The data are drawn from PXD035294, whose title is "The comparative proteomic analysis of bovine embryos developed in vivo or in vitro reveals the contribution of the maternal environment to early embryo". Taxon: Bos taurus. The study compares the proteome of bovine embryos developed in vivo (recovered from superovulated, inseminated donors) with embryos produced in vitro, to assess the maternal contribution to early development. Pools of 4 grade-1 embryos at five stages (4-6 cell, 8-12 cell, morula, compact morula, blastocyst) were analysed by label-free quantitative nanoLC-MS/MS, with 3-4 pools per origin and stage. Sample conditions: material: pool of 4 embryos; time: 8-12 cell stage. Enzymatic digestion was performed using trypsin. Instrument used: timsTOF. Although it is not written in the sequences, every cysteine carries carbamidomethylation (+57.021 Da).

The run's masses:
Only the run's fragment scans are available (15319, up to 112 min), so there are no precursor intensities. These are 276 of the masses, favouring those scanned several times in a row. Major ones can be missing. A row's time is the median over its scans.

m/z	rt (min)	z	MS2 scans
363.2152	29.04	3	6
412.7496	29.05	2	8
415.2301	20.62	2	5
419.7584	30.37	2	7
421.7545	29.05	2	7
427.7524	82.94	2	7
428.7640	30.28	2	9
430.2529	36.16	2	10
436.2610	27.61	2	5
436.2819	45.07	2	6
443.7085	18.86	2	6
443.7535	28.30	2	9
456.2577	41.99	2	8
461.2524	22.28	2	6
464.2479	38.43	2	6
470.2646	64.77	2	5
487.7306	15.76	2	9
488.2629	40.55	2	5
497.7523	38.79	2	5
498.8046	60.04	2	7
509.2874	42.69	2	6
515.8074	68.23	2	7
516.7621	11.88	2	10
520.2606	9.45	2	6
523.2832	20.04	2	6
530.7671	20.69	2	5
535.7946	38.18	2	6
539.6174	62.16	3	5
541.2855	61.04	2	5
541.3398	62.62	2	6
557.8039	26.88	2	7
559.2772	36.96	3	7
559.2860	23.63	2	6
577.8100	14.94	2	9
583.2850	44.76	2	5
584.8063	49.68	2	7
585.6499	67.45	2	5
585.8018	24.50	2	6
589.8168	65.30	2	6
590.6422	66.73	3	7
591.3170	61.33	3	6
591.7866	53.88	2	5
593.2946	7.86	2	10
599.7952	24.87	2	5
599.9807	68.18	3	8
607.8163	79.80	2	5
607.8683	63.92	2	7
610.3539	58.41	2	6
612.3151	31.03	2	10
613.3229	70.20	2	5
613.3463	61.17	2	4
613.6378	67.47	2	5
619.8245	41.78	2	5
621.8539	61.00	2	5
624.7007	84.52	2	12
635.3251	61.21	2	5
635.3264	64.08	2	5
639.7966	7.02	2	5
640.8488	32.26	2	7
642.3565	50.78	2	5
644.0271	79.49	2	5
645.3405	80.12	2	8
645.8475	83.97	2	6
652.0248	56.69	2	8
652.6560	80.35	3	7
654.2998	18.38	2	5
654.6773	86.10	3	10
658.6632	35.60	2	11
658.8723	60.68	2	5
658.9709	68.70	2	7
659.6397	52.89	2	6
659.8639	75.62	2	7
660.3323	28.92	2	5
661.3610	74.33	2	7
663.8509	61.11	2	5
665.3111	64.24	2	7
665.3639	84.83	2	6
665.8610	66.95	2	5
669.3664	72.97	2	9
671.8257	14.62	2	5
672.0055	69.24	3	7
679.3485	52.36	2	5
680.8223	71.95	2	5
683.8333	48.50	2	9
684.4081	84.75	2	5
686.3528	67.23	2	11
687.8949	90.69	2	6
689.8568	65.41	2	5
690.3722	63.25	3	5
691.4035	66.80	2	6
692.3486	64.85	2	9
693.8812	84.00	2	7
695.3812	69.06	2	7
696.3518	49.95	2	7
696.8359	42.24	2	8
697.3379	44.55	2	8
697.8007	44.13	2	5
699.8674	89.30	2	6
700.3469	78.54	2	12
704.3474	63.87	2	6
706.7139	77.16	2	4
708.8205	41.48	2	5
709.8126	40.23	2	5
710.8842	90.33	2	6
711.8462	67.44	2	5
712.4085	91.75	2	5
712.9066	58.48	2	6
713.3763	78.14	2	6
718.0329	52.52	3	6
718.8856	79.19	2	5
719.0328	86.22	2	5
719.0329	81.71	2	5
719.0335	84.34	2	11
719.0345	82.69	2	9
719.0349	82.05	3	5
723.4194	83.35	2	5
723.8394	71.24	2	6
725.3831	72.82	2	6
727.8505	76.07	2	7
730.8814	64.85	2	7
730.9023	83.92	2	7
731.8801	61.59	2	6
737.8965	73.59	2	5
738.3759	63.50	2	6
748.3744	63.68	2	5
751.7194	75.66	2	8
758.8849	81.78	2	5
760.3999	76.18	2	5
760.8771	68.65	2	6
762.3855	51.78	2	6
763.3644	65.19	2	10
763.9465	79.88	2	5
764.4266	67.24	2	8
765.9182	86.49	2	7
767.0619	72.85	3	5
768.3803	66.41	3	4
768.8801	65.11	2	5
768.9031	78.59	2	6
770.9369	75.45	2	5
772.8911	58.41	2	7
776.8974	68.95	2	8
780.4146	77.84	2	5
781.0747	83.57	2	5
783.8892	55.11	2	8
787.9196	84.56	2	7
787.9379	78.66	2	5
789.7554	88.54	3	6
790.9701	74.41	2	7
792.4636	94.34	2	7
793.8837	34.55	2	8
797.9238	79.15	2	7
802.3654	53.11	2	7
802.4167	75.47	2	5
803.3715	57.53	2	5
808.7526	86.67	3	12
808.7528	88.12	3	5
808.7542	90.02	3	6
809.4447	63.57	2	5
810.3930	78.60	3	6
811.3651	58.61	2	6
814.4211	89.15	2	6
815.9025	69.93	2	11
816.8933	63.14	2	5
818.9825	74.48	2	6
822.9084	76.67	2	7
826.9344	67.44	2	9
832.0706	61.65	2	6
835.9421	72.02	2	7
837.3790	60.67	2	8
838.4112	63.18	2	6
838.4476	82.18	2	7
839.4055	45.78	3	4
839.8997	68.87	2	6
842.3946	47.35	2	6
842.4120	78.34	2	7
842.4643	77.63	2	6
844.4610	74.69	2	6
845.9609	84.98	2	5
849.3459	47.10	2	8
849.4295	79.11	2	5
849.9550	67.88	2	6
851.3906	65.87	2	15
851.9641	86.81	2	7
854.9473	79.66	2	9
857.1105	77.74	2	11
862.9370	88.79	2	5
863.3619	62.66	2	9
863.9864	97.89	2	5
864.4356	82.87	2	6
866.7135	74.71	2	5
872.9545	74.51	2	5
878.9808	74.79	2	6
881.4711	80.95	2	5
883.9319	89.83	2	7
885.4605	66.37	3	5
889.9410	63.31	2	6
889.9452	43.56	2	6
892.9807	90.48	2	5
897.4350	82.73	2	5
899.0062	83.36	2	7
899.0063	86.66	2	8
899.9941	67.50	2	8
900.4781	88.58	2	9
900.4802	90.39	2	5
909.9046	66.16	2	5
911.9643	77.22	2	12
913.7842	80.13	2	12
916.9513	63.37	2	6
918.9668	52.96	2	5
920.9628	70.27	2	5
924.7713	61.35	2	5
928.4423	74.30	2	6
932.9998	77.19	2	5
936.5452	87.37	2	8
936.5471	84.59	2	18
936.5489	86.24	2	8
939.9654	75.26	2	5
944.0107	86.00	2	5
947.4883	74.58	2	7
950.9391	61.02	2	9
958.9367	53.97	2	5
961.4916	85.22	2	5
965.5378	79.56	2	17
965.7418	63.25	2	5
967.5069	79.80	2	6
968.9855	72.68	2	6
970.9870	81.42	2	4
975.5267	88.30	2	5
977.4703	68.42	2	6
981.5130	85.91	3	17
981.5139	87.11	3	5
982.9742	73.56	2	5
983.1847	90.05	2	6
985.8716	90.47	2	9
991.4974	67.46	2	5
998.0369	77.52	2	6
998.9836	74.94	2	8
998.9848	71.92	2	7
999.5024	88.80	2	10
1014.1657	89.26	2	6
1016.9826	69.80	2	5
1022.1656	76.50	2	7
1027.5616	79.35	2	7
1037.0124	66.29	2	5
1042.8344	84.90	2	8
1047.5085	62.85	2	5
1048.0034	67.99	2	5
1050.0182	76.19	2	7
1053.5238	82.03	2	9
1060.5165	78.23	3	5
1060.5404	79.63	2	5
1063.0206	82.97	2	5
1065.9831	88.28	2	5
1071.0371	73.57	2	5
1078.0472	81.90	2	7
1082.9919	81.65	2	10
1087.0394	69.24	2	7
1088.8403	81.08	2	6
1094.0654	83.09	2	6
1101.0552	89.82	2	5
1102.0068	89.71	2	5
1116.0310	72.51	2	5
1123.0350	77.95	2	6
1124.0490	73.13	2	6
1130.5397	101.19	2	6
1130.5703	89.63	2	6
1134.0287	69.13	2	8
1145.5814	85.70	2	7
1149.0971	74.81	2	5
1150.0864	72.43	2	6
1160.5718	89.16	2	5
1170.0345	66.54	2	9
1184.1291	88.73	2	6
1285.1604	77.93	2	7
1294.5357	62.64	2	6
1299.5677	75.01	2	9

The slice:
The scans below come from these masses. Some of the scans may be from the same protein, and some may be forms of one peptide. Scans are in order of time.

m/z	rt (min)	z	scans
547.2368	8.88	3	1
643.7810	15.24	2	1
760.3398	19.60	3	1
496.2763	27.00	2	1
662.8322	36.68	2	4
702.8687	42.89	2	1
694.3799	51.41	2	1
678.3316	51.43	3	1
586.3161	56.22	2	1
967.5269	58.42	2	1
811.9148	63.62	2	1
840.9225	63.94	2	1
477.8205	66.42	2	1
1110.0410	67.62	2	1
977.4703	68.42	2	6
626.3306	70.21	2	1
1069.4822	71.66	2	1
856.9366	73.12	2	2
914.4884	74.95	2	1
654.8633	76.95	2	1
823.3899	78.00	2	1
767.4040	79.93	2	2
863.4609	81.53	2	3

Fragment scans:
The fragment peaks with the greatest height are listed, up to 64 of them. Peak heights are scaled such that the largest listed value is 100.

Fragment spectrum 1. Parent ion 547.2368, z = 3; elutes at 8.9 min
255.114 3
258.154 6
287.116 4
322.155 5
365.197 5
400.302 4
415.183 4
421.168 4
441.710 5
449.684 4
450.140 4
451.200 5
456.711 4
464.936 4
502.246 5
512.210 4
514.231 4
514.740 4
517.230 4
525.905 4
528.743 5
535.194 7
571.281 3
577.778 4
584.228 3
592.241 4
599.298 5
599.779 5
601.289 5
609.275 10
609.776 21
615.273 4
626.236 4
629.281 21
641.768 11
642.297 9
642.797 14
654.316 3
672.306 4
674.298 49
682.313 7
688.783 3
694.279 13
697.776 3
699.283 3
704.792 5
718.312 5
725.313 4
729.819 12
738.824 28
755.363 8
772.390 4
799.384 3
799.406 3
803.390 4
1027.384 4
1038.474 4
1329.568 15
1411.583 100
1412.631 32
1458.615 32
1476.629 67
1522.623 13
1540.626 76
Fragment matches: 322.155 is y2 +M[+15.9949]R, 451.200 is y3 +E, 694.279 is y5 +EN, 421.168 is y6++ +M[+15.9949], 1027.384 is y8 +DA, 592.241 is y9++ +R, 641.768 is y10++ +V, 1411.583 is y11 +E, 1540.626 is y12 +E, 799.384 is b7, 258.154 is y2-CH4SO, 609.776 is y10-CH4SO++, 697.776 is y11-NH3++, 1476.629 is y12-CH4SO, 1522.623 is y12-H2O, 525.905 is prec-CH4SO+++
Assignment: VEEVRDAM[+15.9949]ENEM[+15.9949]R
Match confidence: confident
Alternative assignments: -

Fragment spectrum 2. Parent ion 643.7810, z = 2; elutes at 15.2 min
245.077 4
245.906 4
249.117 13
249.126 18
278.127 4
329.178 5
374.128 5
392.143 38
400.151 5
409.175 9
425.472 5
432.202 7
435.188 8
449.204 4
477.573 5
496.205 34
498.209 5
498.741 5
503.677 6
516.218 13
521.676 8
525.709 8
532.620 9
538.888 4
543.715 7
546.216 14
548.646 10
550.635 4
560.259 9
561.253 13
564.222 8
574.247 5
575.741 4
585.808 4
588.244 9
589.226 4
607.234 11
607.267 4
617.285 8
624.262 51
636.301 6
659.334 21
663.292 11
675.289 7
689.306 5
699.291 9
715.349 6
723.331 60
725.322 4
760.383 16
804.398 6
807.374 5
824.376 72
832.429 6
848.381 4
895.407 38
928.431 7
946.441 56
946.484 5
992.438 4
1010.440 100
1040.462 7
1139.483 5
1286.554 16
Fragment matches: 409.175 is y3 +DM[+15.9949]K, 496.205 is y4 +S, 624.262 is y5 +Q, 723.331 is y6 +V, 824.376 is y7 +T, 895.407 is y8 +A, 1010.440 is y9 +D, 1139.483 is y10 +E, 392.143 is b3 +FED, 564.222 is b5 +AT, 663.292 is b6 +V, 607.234 is y5-NH3, 659.334 is y6-CH4SO, 760.383 is y7-CH4SO, 946.441 is y9-CH4SO, 992.438 is y9-H2O, 374.128 is b3-H2O, 546.216 is b5-H2O, 1286.554 is prec, 245.077 is int(ED), 329.178 is int(TVQ)
Assignment: FEDATVQSDM[+15.9949]K
Match confidence: confident
Alternative assignments: -

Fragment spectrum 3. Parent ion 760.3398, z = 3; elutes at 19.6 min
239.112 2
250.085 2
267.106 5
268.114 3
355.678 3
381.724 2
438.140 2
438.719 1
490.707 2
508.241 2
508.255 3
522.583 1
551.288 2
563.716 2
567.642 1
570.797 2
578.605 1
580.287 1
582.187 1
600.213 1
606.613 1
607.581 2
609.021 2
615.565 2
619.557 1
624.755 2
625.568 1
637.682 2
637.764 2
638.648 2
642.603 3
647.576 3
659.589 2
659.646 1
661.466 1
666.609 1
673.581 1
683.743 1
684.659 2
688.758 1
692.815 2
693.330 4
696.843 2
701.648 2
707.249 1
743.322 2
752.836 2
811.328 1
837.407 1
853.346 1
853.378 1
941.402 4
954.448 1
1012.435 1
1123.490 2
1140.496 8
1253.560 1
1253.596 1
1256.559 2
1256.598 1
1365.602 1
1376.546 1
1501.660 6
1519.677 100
Fragment matches: no ion series assigned
Assignment: unassigned

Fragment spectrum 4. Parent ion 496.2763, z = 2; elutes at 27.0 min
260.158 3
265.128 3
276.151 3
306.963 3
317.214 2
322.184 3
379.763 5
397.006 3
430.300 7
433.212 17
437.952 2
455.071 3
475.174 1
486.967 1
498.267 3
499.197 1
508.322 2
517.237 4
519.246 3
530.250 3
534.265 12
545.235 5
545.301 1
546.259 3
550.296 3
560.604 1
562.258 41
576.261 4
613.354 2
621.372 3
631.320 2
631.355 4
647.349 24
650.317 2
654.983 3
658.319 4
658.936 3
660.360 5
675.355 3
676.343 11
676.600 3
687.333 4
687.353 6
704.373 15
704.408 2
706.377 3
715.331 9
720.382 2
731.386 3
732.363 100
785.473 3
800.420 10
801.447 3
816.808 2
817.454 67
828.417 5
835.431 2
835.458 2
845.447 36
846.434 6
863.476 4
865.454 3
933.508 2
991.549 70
Fragment matches: 317.214 is y3 +GIK, 430.300 is y4 +L, 835.458 is y7 +FEE, 433.212 is b3 +RFE, 562.258 is b4 +E, 675.355 is b5 +L, 732.363 is b6 +G, 845.447 is b7 +I, 817.454 is y7-H2O, 545.235 is b4-NH3, 658.319 is b5-NH3, 715.331 is b6-NH3, 828.417 is b7-NH3, 534.265 is a4, 647.349 is a5, 704.373 is a6, 991.549 is prec
Assignment: RFEELGIK
Match confidence: fairly confident
Alternative assignments: -

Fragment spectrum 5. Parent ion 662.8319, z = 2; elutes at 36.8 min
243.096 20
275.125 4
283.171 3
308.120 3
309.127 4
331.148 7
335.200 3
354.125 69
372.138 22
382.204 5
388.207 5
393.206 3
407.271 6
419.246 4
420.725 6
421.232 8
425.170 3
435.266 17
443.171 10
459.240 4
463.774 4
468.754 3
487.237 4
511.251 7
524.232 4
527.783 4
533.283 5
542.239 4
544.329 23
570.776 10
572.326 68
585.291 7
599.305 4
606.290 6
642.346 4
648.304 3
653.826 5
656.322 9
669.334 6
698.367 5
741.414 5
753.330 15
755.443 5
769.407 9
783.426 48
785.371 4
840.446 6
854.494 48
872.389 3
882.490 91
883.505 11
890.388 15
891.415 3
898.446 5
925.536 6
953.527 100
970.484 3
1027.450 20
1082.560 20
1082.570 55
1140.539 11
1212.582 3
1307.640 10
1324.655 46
Fragment matches: no ion series assigned
Assignment: no reliable match

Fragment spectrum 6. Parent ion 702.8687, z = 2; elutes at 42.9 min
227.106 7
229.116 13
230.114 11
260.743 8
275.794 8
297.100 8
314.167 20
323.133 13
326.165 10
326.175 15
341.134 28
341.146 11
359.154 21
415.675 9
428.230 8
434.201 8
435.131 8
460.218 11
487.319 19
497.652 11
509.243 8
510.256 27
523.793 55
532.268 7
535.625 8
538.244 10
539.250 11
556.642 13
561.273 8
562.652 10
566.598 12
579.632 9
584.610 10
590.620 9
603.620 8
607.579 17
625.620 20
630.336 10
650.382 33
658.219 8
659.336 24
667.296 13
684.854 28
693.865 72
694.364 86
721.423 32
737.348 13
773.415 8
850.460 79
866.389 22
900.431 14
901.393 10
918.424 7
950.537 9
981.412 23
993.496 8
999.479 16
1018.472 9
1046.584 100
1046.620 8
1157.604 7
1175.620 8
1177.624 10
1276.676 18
Fragment matches: 487.319 is y4, 650.382 is y5 +Y, 721.423 is y6 +A, 850.460 is y7 +E, 1046.584 is y9 +PV, 523.793 is y9++, 1175.620 is y10 +E, 1276.676 is y11 +T, 230.114 is b2 +QT, 359.154 is b3 +E, 918.424 is b8, 1157.604 is y10-H2O, 630.336 is y11-NH3++, 341.146 is b3-H2O, 538.244 is b5-NH3, 667.296 is b6-NH3, 737.348 is b7-H2O, 901.393 is b8-NH3, 999.479 is b9-H2O, 693.865 is prec-H2O++, 694.364 is prec-NH3++, 229.116 is int(VE), 659.336 is int(PVEAYV)
Assignment: QTEPVEAYVIQK
Match confidence: confident
Alternative assignments: -

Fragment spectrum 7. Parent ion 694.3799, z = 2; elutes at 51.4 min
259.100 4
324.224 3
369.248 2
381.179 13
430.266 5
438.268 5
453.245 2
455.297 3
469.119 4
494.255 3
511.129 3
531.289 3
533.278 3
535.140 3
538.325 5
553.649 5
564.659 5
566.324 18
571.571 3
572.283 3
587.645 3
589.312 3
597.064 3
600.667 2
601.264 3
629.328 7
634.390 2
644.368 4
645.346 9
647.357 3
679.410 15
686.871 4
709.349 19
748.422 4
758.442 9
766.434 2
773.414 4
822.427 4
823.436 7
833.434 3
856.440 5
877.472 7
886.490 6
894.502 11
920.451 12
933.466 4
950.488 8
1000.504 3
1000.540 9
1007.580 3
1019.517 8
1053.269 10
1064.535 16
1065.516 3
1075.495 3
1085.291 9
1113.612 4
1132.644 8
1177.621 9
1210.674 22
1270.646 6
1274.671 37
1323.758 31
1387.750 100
Fragment matches: 381.179 is y3 +SM[+15.9949]K, 494.255 is y4 +I, 709.349 is y6 +SQ, 822.427 is y7 +I, 950.488 is y8 +Q, 1064.535 is y9 +N, 1177.621 is y10 +L, 589.312 is y10++, 1274.671 is y11 +P, 324.224 is b3 +LPL, 438.268 is b4 +N, 566.324 is b5 +Q, 679.410 is b6 +I, 766.434 is b7 +S, 894.502 is b8 +Q, 1007.580 is b9 +I, 430.266 is y4-CH4SO, 886.490 is y8-CH4SO, 933.466 is y8-NH3, 1000.540 is y9-CH4SO, 1113.612 is y10-CH4SO, 1210.674 is y11-CH4SO, 629.328 is y11-NH3++, 748.422 is b7-H2O, 877.472 is b8-NH3, 1387.750 is prec, 453.245 is int(PLNQ)
Assignment: LPLNQISQISM[+15.9949]K
Match confidence: confident
Alternative assignments: -

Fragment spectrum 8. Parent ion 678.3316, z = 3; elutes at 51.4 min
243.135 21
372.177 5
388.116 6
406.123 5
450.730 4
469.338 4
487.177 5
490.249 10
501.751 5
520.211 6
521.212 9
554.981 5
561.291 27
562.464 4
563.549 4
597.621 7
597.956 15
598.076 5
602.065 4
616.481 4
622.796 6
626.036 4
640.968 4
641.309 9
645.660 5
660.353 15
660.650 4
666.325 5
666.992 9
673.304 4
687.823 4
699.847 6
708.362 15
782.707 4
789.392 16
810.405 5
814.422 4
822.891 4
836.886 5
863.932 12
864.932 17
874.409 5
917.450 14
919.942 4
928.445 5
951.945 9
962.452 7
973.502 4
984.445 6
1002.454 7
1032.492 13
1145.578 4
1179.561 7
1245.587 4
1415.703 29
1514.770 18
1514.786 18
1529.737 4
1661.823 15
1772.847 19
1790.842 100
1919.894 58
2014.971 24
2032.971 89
Fragment matches: 490.249 is y4, 561.291 is y5 +A, 660.353 is y6 +V, 789.392 is y7 +E, 917.450 is y8 +Q, 1032.492 is y9 +D, 1145.578 is y10 +L, 1415.703 is y12 +NR, 708.362 is y12++, 1514.786 is y13 +V, 1661.823 is y14 +M[+15.9949], 1790.842 is y15 +E, 597.621 is y15+++, 1919.894 is y16 +E, 243.135 is b2 +LE, 372.177 is b3 +E, 622.796 is b10++, 836.886 is b14++, 699.847 is y12-NH3++, 822.891 is y14-NH3++, 1772.847 is y15-H2O, 951.945 is y16-NH3++, 2032.971 is prec, 597.956 is y15+++ isotope
Assignment: LEEM[+15.9949]VNRLDQEVAEVDK
Match confidence: confident
Alternative assignments: -

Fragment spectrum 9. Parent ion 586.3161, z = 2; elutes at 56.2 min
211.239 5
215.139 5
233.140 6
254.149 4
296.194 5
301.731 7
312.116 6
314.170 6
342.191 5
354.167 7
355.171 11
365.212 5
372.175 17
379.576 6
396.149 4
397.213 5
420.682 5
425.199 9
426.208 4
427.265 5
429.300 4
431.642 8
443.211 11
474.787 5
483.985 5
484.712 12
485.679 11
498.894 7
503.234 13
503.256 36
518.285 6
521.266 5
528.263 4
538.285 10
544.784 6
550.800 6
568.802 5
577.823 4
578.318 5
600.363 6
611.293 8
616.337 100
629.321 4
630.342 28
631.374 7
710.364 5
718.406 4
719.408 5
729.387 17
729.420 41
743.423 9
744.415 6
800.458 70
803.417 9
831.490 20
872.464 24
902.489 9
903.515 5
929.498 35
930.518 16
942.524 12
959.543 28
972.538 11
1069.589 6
Fragment matches: 503.256 is y4, 616.337 is y5 +L, 729.420 is y6 +L, 365.212 is y6++, 800.458 is y7 +A, 929.498 is y8 +E, 372.175 is b3 +ELE, 443.211 is b4 +A, 354.167 is b3-H2O, 425.199 is b4-H2O, 538.285 is b5-H2O, 215.139 is a2, 314.170 is int(LEA)
Assignment: ELEALLQEAR
Match confidence: confident
Alternative assignments: -
Further peaks fit a co-eluting peptide: NVQLSLLTER, 2+, precursor 586.83. Ions: 631.374 is y5, 718.406 is y6, 831.490 is y7, 959.543 is y8

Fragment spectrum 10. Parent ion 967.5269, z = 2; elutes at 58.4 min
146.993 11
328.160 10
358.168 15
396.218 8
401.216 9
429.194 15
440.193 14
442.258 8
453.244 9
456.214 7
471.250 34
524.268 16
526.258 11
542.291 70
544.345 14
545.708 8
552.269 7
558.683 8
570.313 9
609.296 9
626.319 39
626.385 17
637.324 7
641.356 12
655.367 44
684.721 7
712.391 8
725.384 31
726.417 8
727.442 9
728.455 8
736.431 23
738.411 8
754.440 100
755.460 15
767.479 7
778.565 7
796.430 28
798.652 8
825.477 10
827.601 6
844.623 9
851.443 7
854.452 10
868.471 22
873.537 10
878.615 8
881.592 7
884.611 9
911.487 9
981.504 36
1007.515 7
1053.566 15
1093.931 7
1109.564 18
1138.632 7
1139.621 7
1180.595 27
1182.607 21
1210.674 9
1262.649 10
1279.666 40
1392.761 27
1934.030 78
Fragment matches: 328.160 is y3 +TAH, 626.319 is y6 +QAV, 725.384 is y7 +V, 796.430 is y8 +A, 981.504 is y10 +NA, 1109.564 is y11 +Q, 1180.595 is y12 +A, 1279.666 is y13 +V, 1392.761 is y14 +I, 471.250 is b4, 542.291 is b5 +A, 655.367 is b6 +I, 754.440 is b7 +V, 825.477 is b8 +A, 1138.632 is b11 +QNA, 609.296 is y6-NH3, 1262.649 is y13-NH3, 851.443 is y17-H2O++, 453.244 is b4-H2O, 736.431 is b7-H2O, 1934.030 is prec, 358.168 is int(TQQ)
Assignment: ITQQAIVAQNAAVQAVTAH
Match confidence: confident
Alternative assignments: -

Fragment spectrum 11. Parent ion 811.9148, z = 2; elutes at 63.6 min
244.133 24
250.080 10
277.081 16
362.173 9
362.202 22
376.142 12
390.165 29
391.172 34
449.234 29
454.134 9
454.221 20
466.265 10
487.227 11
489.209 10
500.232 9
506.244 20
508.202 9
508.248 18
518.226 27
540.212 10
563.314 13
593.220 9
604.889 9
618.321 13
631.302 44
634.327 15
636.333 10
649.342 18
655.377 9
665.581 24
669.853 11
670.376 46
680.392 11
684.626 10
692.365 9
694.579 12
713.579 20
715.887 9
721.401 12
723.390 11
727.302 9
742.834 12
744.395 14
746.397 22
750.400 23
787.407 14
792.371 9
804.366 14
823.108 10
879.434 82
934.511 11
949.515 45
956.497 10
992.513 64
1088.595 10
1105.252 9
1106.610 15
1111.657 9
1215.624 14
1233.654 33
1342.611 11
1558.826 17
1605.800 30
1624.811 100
Fragment matches: 362.202 is y3 +TNK, 449.234 is y4 +S, 649.342 is y6 +SL, 750.400 is y7 +T, 879.434 is y8 +E, 992.513 is y9 +L, 1233.654 is y11 +QL, 277.081 is b2 +M[+15.9949]E, 390.165 is b3 +I, 518.226 is b4 +Q, 631.302 is b5 +L, 744.395 is b6 +L, 244.133 is y2-NH3, 1088.595 is y10-NH3, 1215.624 is y11-H2O, 454.221 is b4-CH4SO, 680.392 is b6-CH4SO, 362.173 is a3
Assignment: M[+15.9949]EIQLLETSLSTNK
Match confidence: confident
Alternative assignments: -

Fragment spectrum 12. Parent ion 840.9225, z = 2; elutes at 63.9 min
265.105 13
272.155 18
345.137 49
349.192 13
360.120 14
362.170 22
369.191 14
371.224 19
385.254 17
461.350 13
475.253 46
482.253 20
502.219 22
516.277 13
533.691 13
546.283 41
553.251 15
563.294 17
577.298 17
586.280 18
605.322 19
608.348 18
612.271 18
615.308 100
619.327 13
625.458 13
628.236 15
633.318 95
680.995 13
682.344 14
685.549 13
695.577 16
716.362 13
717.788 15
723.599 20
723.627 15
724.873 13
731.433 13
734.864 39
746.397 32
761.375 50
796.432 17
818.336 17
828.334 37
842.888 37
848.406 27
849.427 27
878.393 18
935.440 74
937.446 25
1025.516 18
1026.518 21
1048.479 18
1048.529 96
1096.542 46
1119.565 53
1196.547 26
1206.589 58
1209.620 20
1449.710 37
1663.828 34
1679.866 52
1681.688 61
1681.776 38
Fragment matches: 546.283 is y5, 761.375 is y8 +GAS, 848.406 is y9 +S, 935.440 is y10 +S, 1119.565 is y12 +AI, 1206.589 is y13 +S, 362.170 is b3 +DVF, 475.253 is b4 +L, 633.318 is b6 +SA, 746.397 is b7 +I, 1048.529 is b11, 1449.710 is y15-NH3, 724.873 is y15-H2O++, 615.308 is b6-H2O, 605.322 is a6
Assignment: DVFLSAISSGASSPNTK
Match confidence: confident
Alternative assignments: -

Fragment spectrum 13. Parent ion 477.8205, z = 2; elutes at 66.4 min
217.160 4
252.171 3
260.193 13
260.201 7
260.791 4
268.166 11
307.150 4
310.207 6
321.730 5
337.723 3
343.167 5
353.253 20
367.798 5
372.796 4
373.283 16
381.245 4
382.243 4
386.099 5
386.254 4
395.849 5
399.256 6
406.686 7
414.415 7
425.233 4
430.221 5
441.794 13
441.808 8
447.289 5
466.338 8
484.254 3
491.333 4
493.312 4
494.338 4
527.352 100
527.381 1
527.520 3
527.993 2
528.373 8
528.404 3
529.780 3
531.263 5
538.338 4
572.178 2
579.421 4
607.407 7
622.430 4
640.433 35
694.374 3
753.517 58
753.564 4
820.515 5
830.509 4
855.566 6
Fragment matches: 260.193 is y2 +LK, 373.283 is y3 +L, 527.352 is y5 +PG, 640.433 is y6 +I, 855.566 is y8 +KS, 268.166 is int(IPG), 381.245 is int(IPGL)
Assignment: VKSIPGLLK
Match confidence: fairly confident
Alternative assignments: -

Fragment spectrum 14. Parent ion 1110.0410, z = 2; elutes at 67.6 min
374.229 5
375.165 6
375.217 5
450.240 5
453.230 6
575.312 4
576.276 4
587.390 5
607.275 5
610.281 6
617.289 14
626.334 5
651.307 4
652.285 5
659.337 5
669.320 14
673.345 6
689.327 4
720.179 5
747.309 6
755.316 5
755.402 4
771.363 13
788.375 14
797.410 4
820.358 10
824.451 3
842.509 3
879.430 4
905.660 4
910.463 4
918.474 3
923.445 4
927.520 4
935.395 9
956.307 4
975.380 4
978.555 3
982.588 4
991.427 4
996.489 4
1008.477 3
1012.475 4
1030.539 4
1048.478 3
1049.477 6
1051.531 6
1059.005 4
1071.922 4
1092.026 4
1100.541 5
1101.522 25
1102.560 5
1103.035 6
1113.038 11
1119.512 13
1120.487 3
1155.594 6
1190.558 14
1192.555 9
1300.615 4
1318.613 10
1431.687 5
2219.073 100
Fragment matches: 820.358 is y7, 935.395 is y8 +D, 1048.478 is y9 +L, 1119.512 is y10 +A, 1190.558 is y11 +A, 1318.613 is y12 +Q, 1431.687 is y13 +L, 996.489 is y19++, 788.375 is b8, 1100.541 is b11 +LQA, 1300.615 is y12-H2O, 651.307 is y12-NH3++, 923.445 is y18-NH3++, 669.320 is b7-H2O, 771.363 is b8-NH3, 1012.475 is b10-NH3, 1101.522 is prec-NH3++, 2219.073 is prec
Assignment: NLEASTATLQAALDSCQAQAR
Match confidence: fairly confident
Alternative assignments: -

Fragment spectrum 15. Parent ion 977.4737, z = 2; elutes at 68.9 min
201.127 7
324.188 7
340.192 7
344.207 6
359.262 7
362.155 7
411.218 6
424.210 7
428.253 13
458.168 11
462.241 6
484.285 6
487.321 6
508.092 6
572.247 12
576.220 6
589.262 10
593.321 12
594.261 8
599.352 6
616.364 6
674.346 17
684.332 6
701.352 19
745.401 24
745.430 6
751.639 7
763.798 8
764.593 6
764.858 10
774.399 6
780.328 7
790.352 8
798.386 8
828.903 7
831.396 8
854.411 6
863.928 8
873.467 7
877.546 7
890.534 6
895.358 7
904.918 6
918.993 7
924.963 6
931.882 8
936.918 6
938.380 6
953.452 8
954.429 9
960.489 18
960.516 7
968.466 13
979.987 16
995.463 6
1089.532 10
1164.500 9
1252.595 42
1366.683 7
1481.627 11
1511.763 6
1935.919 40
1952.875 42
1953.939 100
Fragment matches: 359.262 is y3 +LVK, 487.321 is y4 +Q, 616.364 is y5 +E, 745.401 is y6 +E, 873.467 is y7 +Q, 960.489 is y8 +S, 1089.532 is y9 +E, 1252.595 is y10 +Y, 589.262 is b5, 674.346 is y11-H2O++, 854.411 is y14-H2O++, 324.188 is b3-H2O, 411.218 is b4-H2O, 684.332 is b6-H2O, 968.466 is prec-H2O++, 1953.939 is prec
Assignment: EVLSCLYESQEEQLVK
Match confidence: confident
Alternative assignments: -

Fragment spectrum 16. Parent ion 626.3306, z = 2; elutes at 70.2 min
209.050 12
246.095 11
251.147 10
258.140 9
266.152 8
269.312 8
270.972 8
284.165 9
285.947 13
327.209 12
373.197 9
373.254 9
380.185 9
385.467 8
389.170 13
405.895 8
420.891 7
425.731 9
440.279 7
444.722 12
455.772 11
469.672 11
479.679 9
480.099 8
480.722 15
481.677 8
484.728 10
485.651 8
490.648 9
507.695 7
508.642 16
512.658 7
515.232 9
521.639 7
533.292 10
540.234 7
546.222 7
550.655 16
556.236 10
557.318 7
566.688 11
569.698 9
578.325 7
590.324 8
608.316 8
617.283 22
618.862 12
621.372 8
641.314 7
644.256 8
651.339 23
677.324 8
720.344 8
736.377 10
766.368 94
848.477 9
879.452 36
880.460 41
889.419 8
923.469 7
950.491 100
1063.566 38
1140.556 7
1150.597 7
Fragment matches: 651.339 is y5, 766.368 is y6 +D, 879.452 is y7 +L, 950.491 is y8 +A, 1063.566 is y9 +L, 1150.597 is y10 +S
Assignment: TSLALDESLFR
Match confidence: confident
Alternative assignments: -

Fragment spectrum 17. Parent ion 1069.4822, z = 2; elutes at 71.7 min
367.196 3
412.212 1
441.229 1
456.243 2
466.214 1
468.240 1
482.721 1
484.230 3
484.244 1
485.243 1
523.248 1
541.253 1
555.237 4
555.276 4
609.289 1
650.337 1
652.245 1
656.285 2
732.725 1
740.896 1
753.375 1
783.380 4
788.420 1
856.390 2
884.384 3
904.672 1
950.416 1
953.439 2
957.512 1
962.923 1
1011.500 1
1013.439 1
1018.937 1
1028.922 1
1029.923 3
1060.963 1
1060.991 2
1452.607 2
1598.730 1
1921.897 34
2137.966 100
Fragment matches: 367.196 is y3 +YGK, 468.240 is y4 +T, 555.276 is y5 +S, 783.380 is y7 +DI, 1011.500 is y9 +EV, 1921.897 is y18, 484.244 is b5, 541.253 is b6 +G, 656.285 is b7 +D, 884.384 is b9 +DI, 1013.439 is b10 +E, 523.248 is b6-H2O, 1452.607 is b14-H2O, 456.243 is a5, 1060.991 is prec-NH3++, 2137.966 is prec, 555.237 is int(PGLGDD)
Assignment: TDPGLGDDIENEVDISTYGK
Match confidence: confident
Alternative assignments: -

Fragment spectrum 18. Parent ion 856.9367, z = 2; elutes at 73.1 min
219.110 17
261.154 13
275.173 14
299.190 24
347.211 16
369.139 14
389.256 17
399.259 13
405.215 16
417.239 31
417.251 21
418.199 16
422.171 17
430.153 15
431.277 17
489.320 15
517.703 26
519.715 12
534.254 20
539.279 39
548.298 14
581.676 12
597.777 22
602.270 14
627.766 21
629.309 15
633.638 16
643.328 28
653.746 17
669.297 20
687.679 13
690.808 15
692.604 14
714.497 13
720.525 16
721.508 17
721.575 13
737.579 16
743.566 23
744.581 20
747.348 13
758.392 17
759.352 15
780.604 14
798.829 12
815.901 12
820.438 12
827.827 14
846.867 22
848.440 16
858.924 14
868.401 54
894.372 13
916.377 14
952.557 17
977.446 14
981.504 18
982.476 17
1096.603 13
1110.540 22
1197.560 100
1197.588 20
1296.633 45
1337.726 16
Fragment matches: 275.173 is y2 +QK, 539.279 is y4 +TY, 868.401 is y7 +EEA, 981.504 is y8 +L, 1110.540 is y9 +E, 1197.560 is y10 +S, 1296.633 is y11 +V, 417.251 is b4, 389.256 is a4, 848.440 is prec-NH3++, 405.215 is int(FAVS)
Assignment: VVFAVSELEEATYQK
Match confidence: confident
Alternative assignments: -

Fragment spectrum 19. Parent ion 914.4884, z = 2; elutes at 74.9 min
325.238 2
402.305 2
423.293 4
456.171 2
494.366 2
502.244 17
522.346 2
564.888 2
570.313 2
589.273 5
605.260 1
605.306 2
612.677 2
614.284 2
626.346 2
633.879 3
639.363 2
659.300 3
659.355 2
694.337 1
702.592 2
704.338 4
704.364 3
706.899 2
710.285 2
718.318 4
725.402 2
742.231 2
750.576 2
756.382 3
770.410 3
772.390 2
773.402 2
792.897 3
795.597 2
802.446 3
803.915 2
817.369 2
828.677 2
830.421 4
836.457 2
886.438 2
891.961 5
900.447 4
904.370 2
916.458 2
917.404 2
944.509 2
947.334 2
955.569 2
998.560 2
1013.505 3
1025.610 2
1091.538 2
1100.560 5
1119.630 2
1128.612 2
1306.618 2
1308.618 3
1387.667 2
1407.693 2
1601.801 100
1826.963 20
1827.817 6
Fragment matches: 502.244 is y4, 589.273 is y5 +S, 830.421 is y7 +QL, 1306.618 is y11, 1601.801 is y14 +PVV, 423.293 is b4, 998.560 is b9, 1387.667 is y12-H2O, 694.337 is y12-H2O++, 792.897 is y14-NH3++, 659.300 is int(PVVDTM[+15.9949])
Assignment: LLPVVDTM[+15.9949]LQLSPEEK
Match confidence: fairly confident
Alternative assignments: -

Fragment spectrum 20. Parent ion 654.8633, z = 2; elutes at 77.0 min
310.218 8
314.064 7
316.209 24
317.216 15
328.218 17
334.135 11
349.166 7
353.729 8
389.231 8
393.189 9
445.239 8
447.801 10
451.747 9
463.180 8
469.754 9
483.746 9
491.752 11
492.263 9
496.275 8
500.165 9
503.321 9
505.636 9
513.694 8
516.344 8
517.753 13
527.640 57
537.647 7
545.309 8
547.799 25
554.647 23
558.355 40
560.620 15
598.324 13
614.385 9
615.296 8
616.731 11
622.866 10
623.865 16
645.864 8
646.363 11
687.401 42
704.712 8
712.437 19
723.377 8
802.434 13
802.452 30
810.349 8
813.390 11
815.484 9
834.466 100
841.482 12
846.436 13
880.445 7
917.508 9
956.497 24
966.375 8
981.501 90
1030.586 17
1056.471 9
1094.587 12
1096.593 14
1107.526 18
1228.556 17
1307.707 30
Fragment matches: 317.216 is y3 +GLK, 558.355 is y5 +IQ, 687.401 is y6 +E, 834.466 is y7 +F, 981.501 is y8 +M[+15.9949], 1094.587 is y9 +L, 547.799 is y9++, 598.324 is y10++ +T, 328.218 is b3 +LTL, 917.508 is y8-CH4SO, 1030.586 is y9-CH4SO, 846.436 is b7-H2O, 622.866 is prec-CH4SO++, 645.864 is prec-H2O++, 646.363 is prec-H2O++ isotope
Assignment: LTLM[+15.9949]FEIQGLK
Match confidence: confident
Alternative assignments: -

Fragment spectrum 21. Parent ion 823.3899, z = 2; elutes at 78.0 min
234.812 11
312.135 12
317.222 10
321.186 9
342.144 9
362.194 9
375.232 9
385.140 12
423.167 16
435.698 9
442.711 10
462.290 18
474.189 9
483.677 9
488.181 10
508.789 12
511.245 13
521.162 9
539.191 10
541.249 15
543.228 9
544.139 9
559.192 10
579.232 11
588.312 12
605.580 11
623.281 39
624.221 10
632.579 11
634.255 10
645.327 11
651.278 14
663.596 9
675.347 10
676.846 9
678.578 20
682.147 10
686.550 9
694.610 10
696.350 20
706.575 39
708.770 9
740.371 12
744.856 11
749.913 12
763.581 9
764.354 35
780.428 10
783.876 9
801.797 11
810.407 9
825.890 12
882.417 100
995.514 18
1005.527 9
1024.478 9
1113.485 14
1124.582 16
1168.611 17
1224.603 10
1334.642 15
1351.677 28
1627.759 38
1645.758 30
Fragment matches: 317.222 is y3 +LGK, 696.350 is y6 +YES, 882.417 is y8 +GE, 995.514 is y9 +L, 1351.677 is y12 +QDL, 423.167 is b3 +M[+15.9949]FQ, 651.278 is b5 +DL, 764.354 is b6 +L, 1113.485 is b9 +GEY, 1334.642 is y12-NH3, 521.162 is b4-NH3, 634.255 is b5-NH3, 623.281 is a5
Assignment: M[+15.9949]FQDLLGEYESLGK
Match confidence: confident
Alternative assignments: -

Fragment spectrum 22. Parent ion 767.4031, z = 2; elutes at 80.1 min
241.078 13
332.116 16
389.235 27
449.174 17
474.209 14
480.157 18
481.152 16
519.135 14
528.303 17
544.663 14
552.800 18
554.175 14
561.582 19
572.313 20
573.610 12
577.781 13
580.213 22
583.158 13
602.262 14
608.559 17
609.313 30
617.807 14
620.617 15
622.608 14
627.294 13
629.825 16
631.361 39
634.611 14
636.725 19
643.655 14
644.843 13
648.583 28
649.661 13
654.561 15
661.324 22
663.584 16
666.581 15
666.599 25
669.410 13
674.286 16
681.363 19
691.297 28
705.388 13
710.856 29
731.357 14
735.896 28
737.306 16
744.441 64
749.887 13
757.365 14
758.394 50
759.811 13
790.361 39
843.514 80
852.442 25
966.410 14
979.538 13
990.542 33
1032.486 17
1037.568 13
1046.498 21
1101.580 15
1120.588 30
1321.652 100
Fragment matches: 389.235 is y3 +IEK, 631.361 is y5 +EL, 744.441 is y6 +L, 843.514 is y7 +V, 990.542 is y8 +M[+15.9949], 617.807 is y10++ +DE, 1321.652 is y11 +S, 661.324 is y11++, 710.856 is y12++ +V, 691.297 is b6, 790.361 is b7 +V, 1032.486 is b9 +LE, 1101.580 is y9-H2O, 627.294 is b6-CH4SO, 758.394 is prec-H2O++
Assignment: LVSDEM[+15.9949]VLELIEK
Match confidence: confident
Alternative assignments: -

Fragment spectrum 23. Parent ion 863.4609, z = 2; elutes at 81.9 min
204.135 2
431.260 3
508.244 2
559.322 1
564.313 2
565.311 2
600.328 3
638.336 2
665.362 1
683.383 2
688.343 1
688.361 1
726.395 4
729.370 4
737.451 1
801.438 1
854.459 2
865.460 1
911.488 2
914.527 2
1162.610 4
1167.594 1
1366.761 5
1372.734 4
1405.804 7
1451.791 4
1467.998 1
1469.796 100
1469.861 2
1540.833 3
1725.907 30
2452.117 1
Fragment matches: 204.135 is y2 +GK, 431.260 is y5 +AGV, 559.322 is y7 +GA, 688.361 is y8 +E, 801.438 is y9 +L, 914.527 is y10 +L, 1162.610 is y12 +TM[+15.9949], 1372.734 is y14 +PL, 1469.796 is y15 +P, 1540.833 is y16 +A, 564.313 is b7, 665.362 is b8 +T, 1167.594 is b12, 1405.804 is y15-CH4SO, 1451.791 is y15-H2O, 726.395 is y15-H2O++, 854.459 is prec-H2O++, 1725.907 is prec
Assignment: GAGAPPLTM[+15.9949]LLEGAAGVGK
Match confidence: confident
Alternative assignments: -

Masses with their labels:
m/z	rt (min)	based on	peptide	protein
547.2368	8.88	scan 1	VEEVRDAM[+15.9949]ENEM[+15.9949]R	IMMT
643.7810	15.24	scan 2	FEDATVQSDM[+15.9949]K	HSPA2
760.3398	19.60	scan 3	unknown	-
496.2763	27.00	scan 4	RFEELGIK	GLO1
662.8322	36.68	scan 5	unknown	-
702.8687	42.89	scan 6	QTEPVEAYVIQK	MAP1B
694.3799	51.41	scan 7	LPLNQISQISM[+15.9949]K	MRRF
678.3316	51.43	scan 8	LEEM[+15.9949]VNRLDQEVAEVDK	TSG101
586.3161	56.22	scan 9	ELEALLQEAR	KIF20A
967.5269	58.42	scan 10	ITQQAIVAQNAAVQAVTAH	IMMT
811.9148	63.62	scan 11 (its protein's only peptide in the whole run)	M[+15.9949]EIQLLETSLSTNK	ANGPT4 (rests on one peptide)
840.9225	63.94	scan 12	DVFLSAISSGASSPNTK	TDRD7
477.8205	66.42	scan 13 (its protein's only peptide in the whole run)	VKSIPGLLK	DOCK8 (rests on one peptide)
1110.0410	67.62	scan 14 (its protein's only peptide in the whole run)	NLEASTATLQAALDSCQAQAR	CEP250 (rests on one peptide)
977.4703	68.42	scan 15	EVLSCLYESQEEQLVK	NACHT domain-containing protein (G3N2C1)
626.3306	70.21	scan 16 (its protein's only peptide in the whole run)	TSLALDESLFR	PABPN1 (rests on one peptide)
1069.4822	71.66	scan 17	TDPGLGDDIENEVDISTYGK	KIF20A
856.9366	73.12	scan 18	VVFAVSELEEATYQK	GDAP2
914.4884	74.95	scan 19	LLPVVDTM[+15.9949]LQLSPEEK	GCC2
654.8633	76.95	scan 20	LTLM[+15.9949]FEIQGLK	GCC2
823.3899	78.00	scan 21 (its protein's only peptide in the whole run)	M[+15.9949]FQDLLGEYESLGK	MPHOSPH9 (rests on one peptide)
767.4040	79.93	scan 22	LVSDEM[+15.9949]VLELIEK	AK2
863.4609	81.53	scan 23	GAGAPPLTM[+15.9949]LLEGAAGVGK	NLRP13

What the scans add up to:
- Scans 1 and 10: 2 peptides of MICOS complex subunit MIC60 (IMMT, F1MXX0). These scans cover residues 223-241 and 452-464 of its 749 residues.
- Scans 9 and 17: 2 peptides of Kinesin-like protein KIF20A (KIF20A, Q29RT6). These scans cover residues 540-559 and 649-658 of its 888 residues.
- Scans 19 and 20: 2 peptides of GRIP and coiled-coil domain containing 2 (GCC2, E1BB16). These scans cover residues 450-460 and 1638-1653 of its 1684 residues.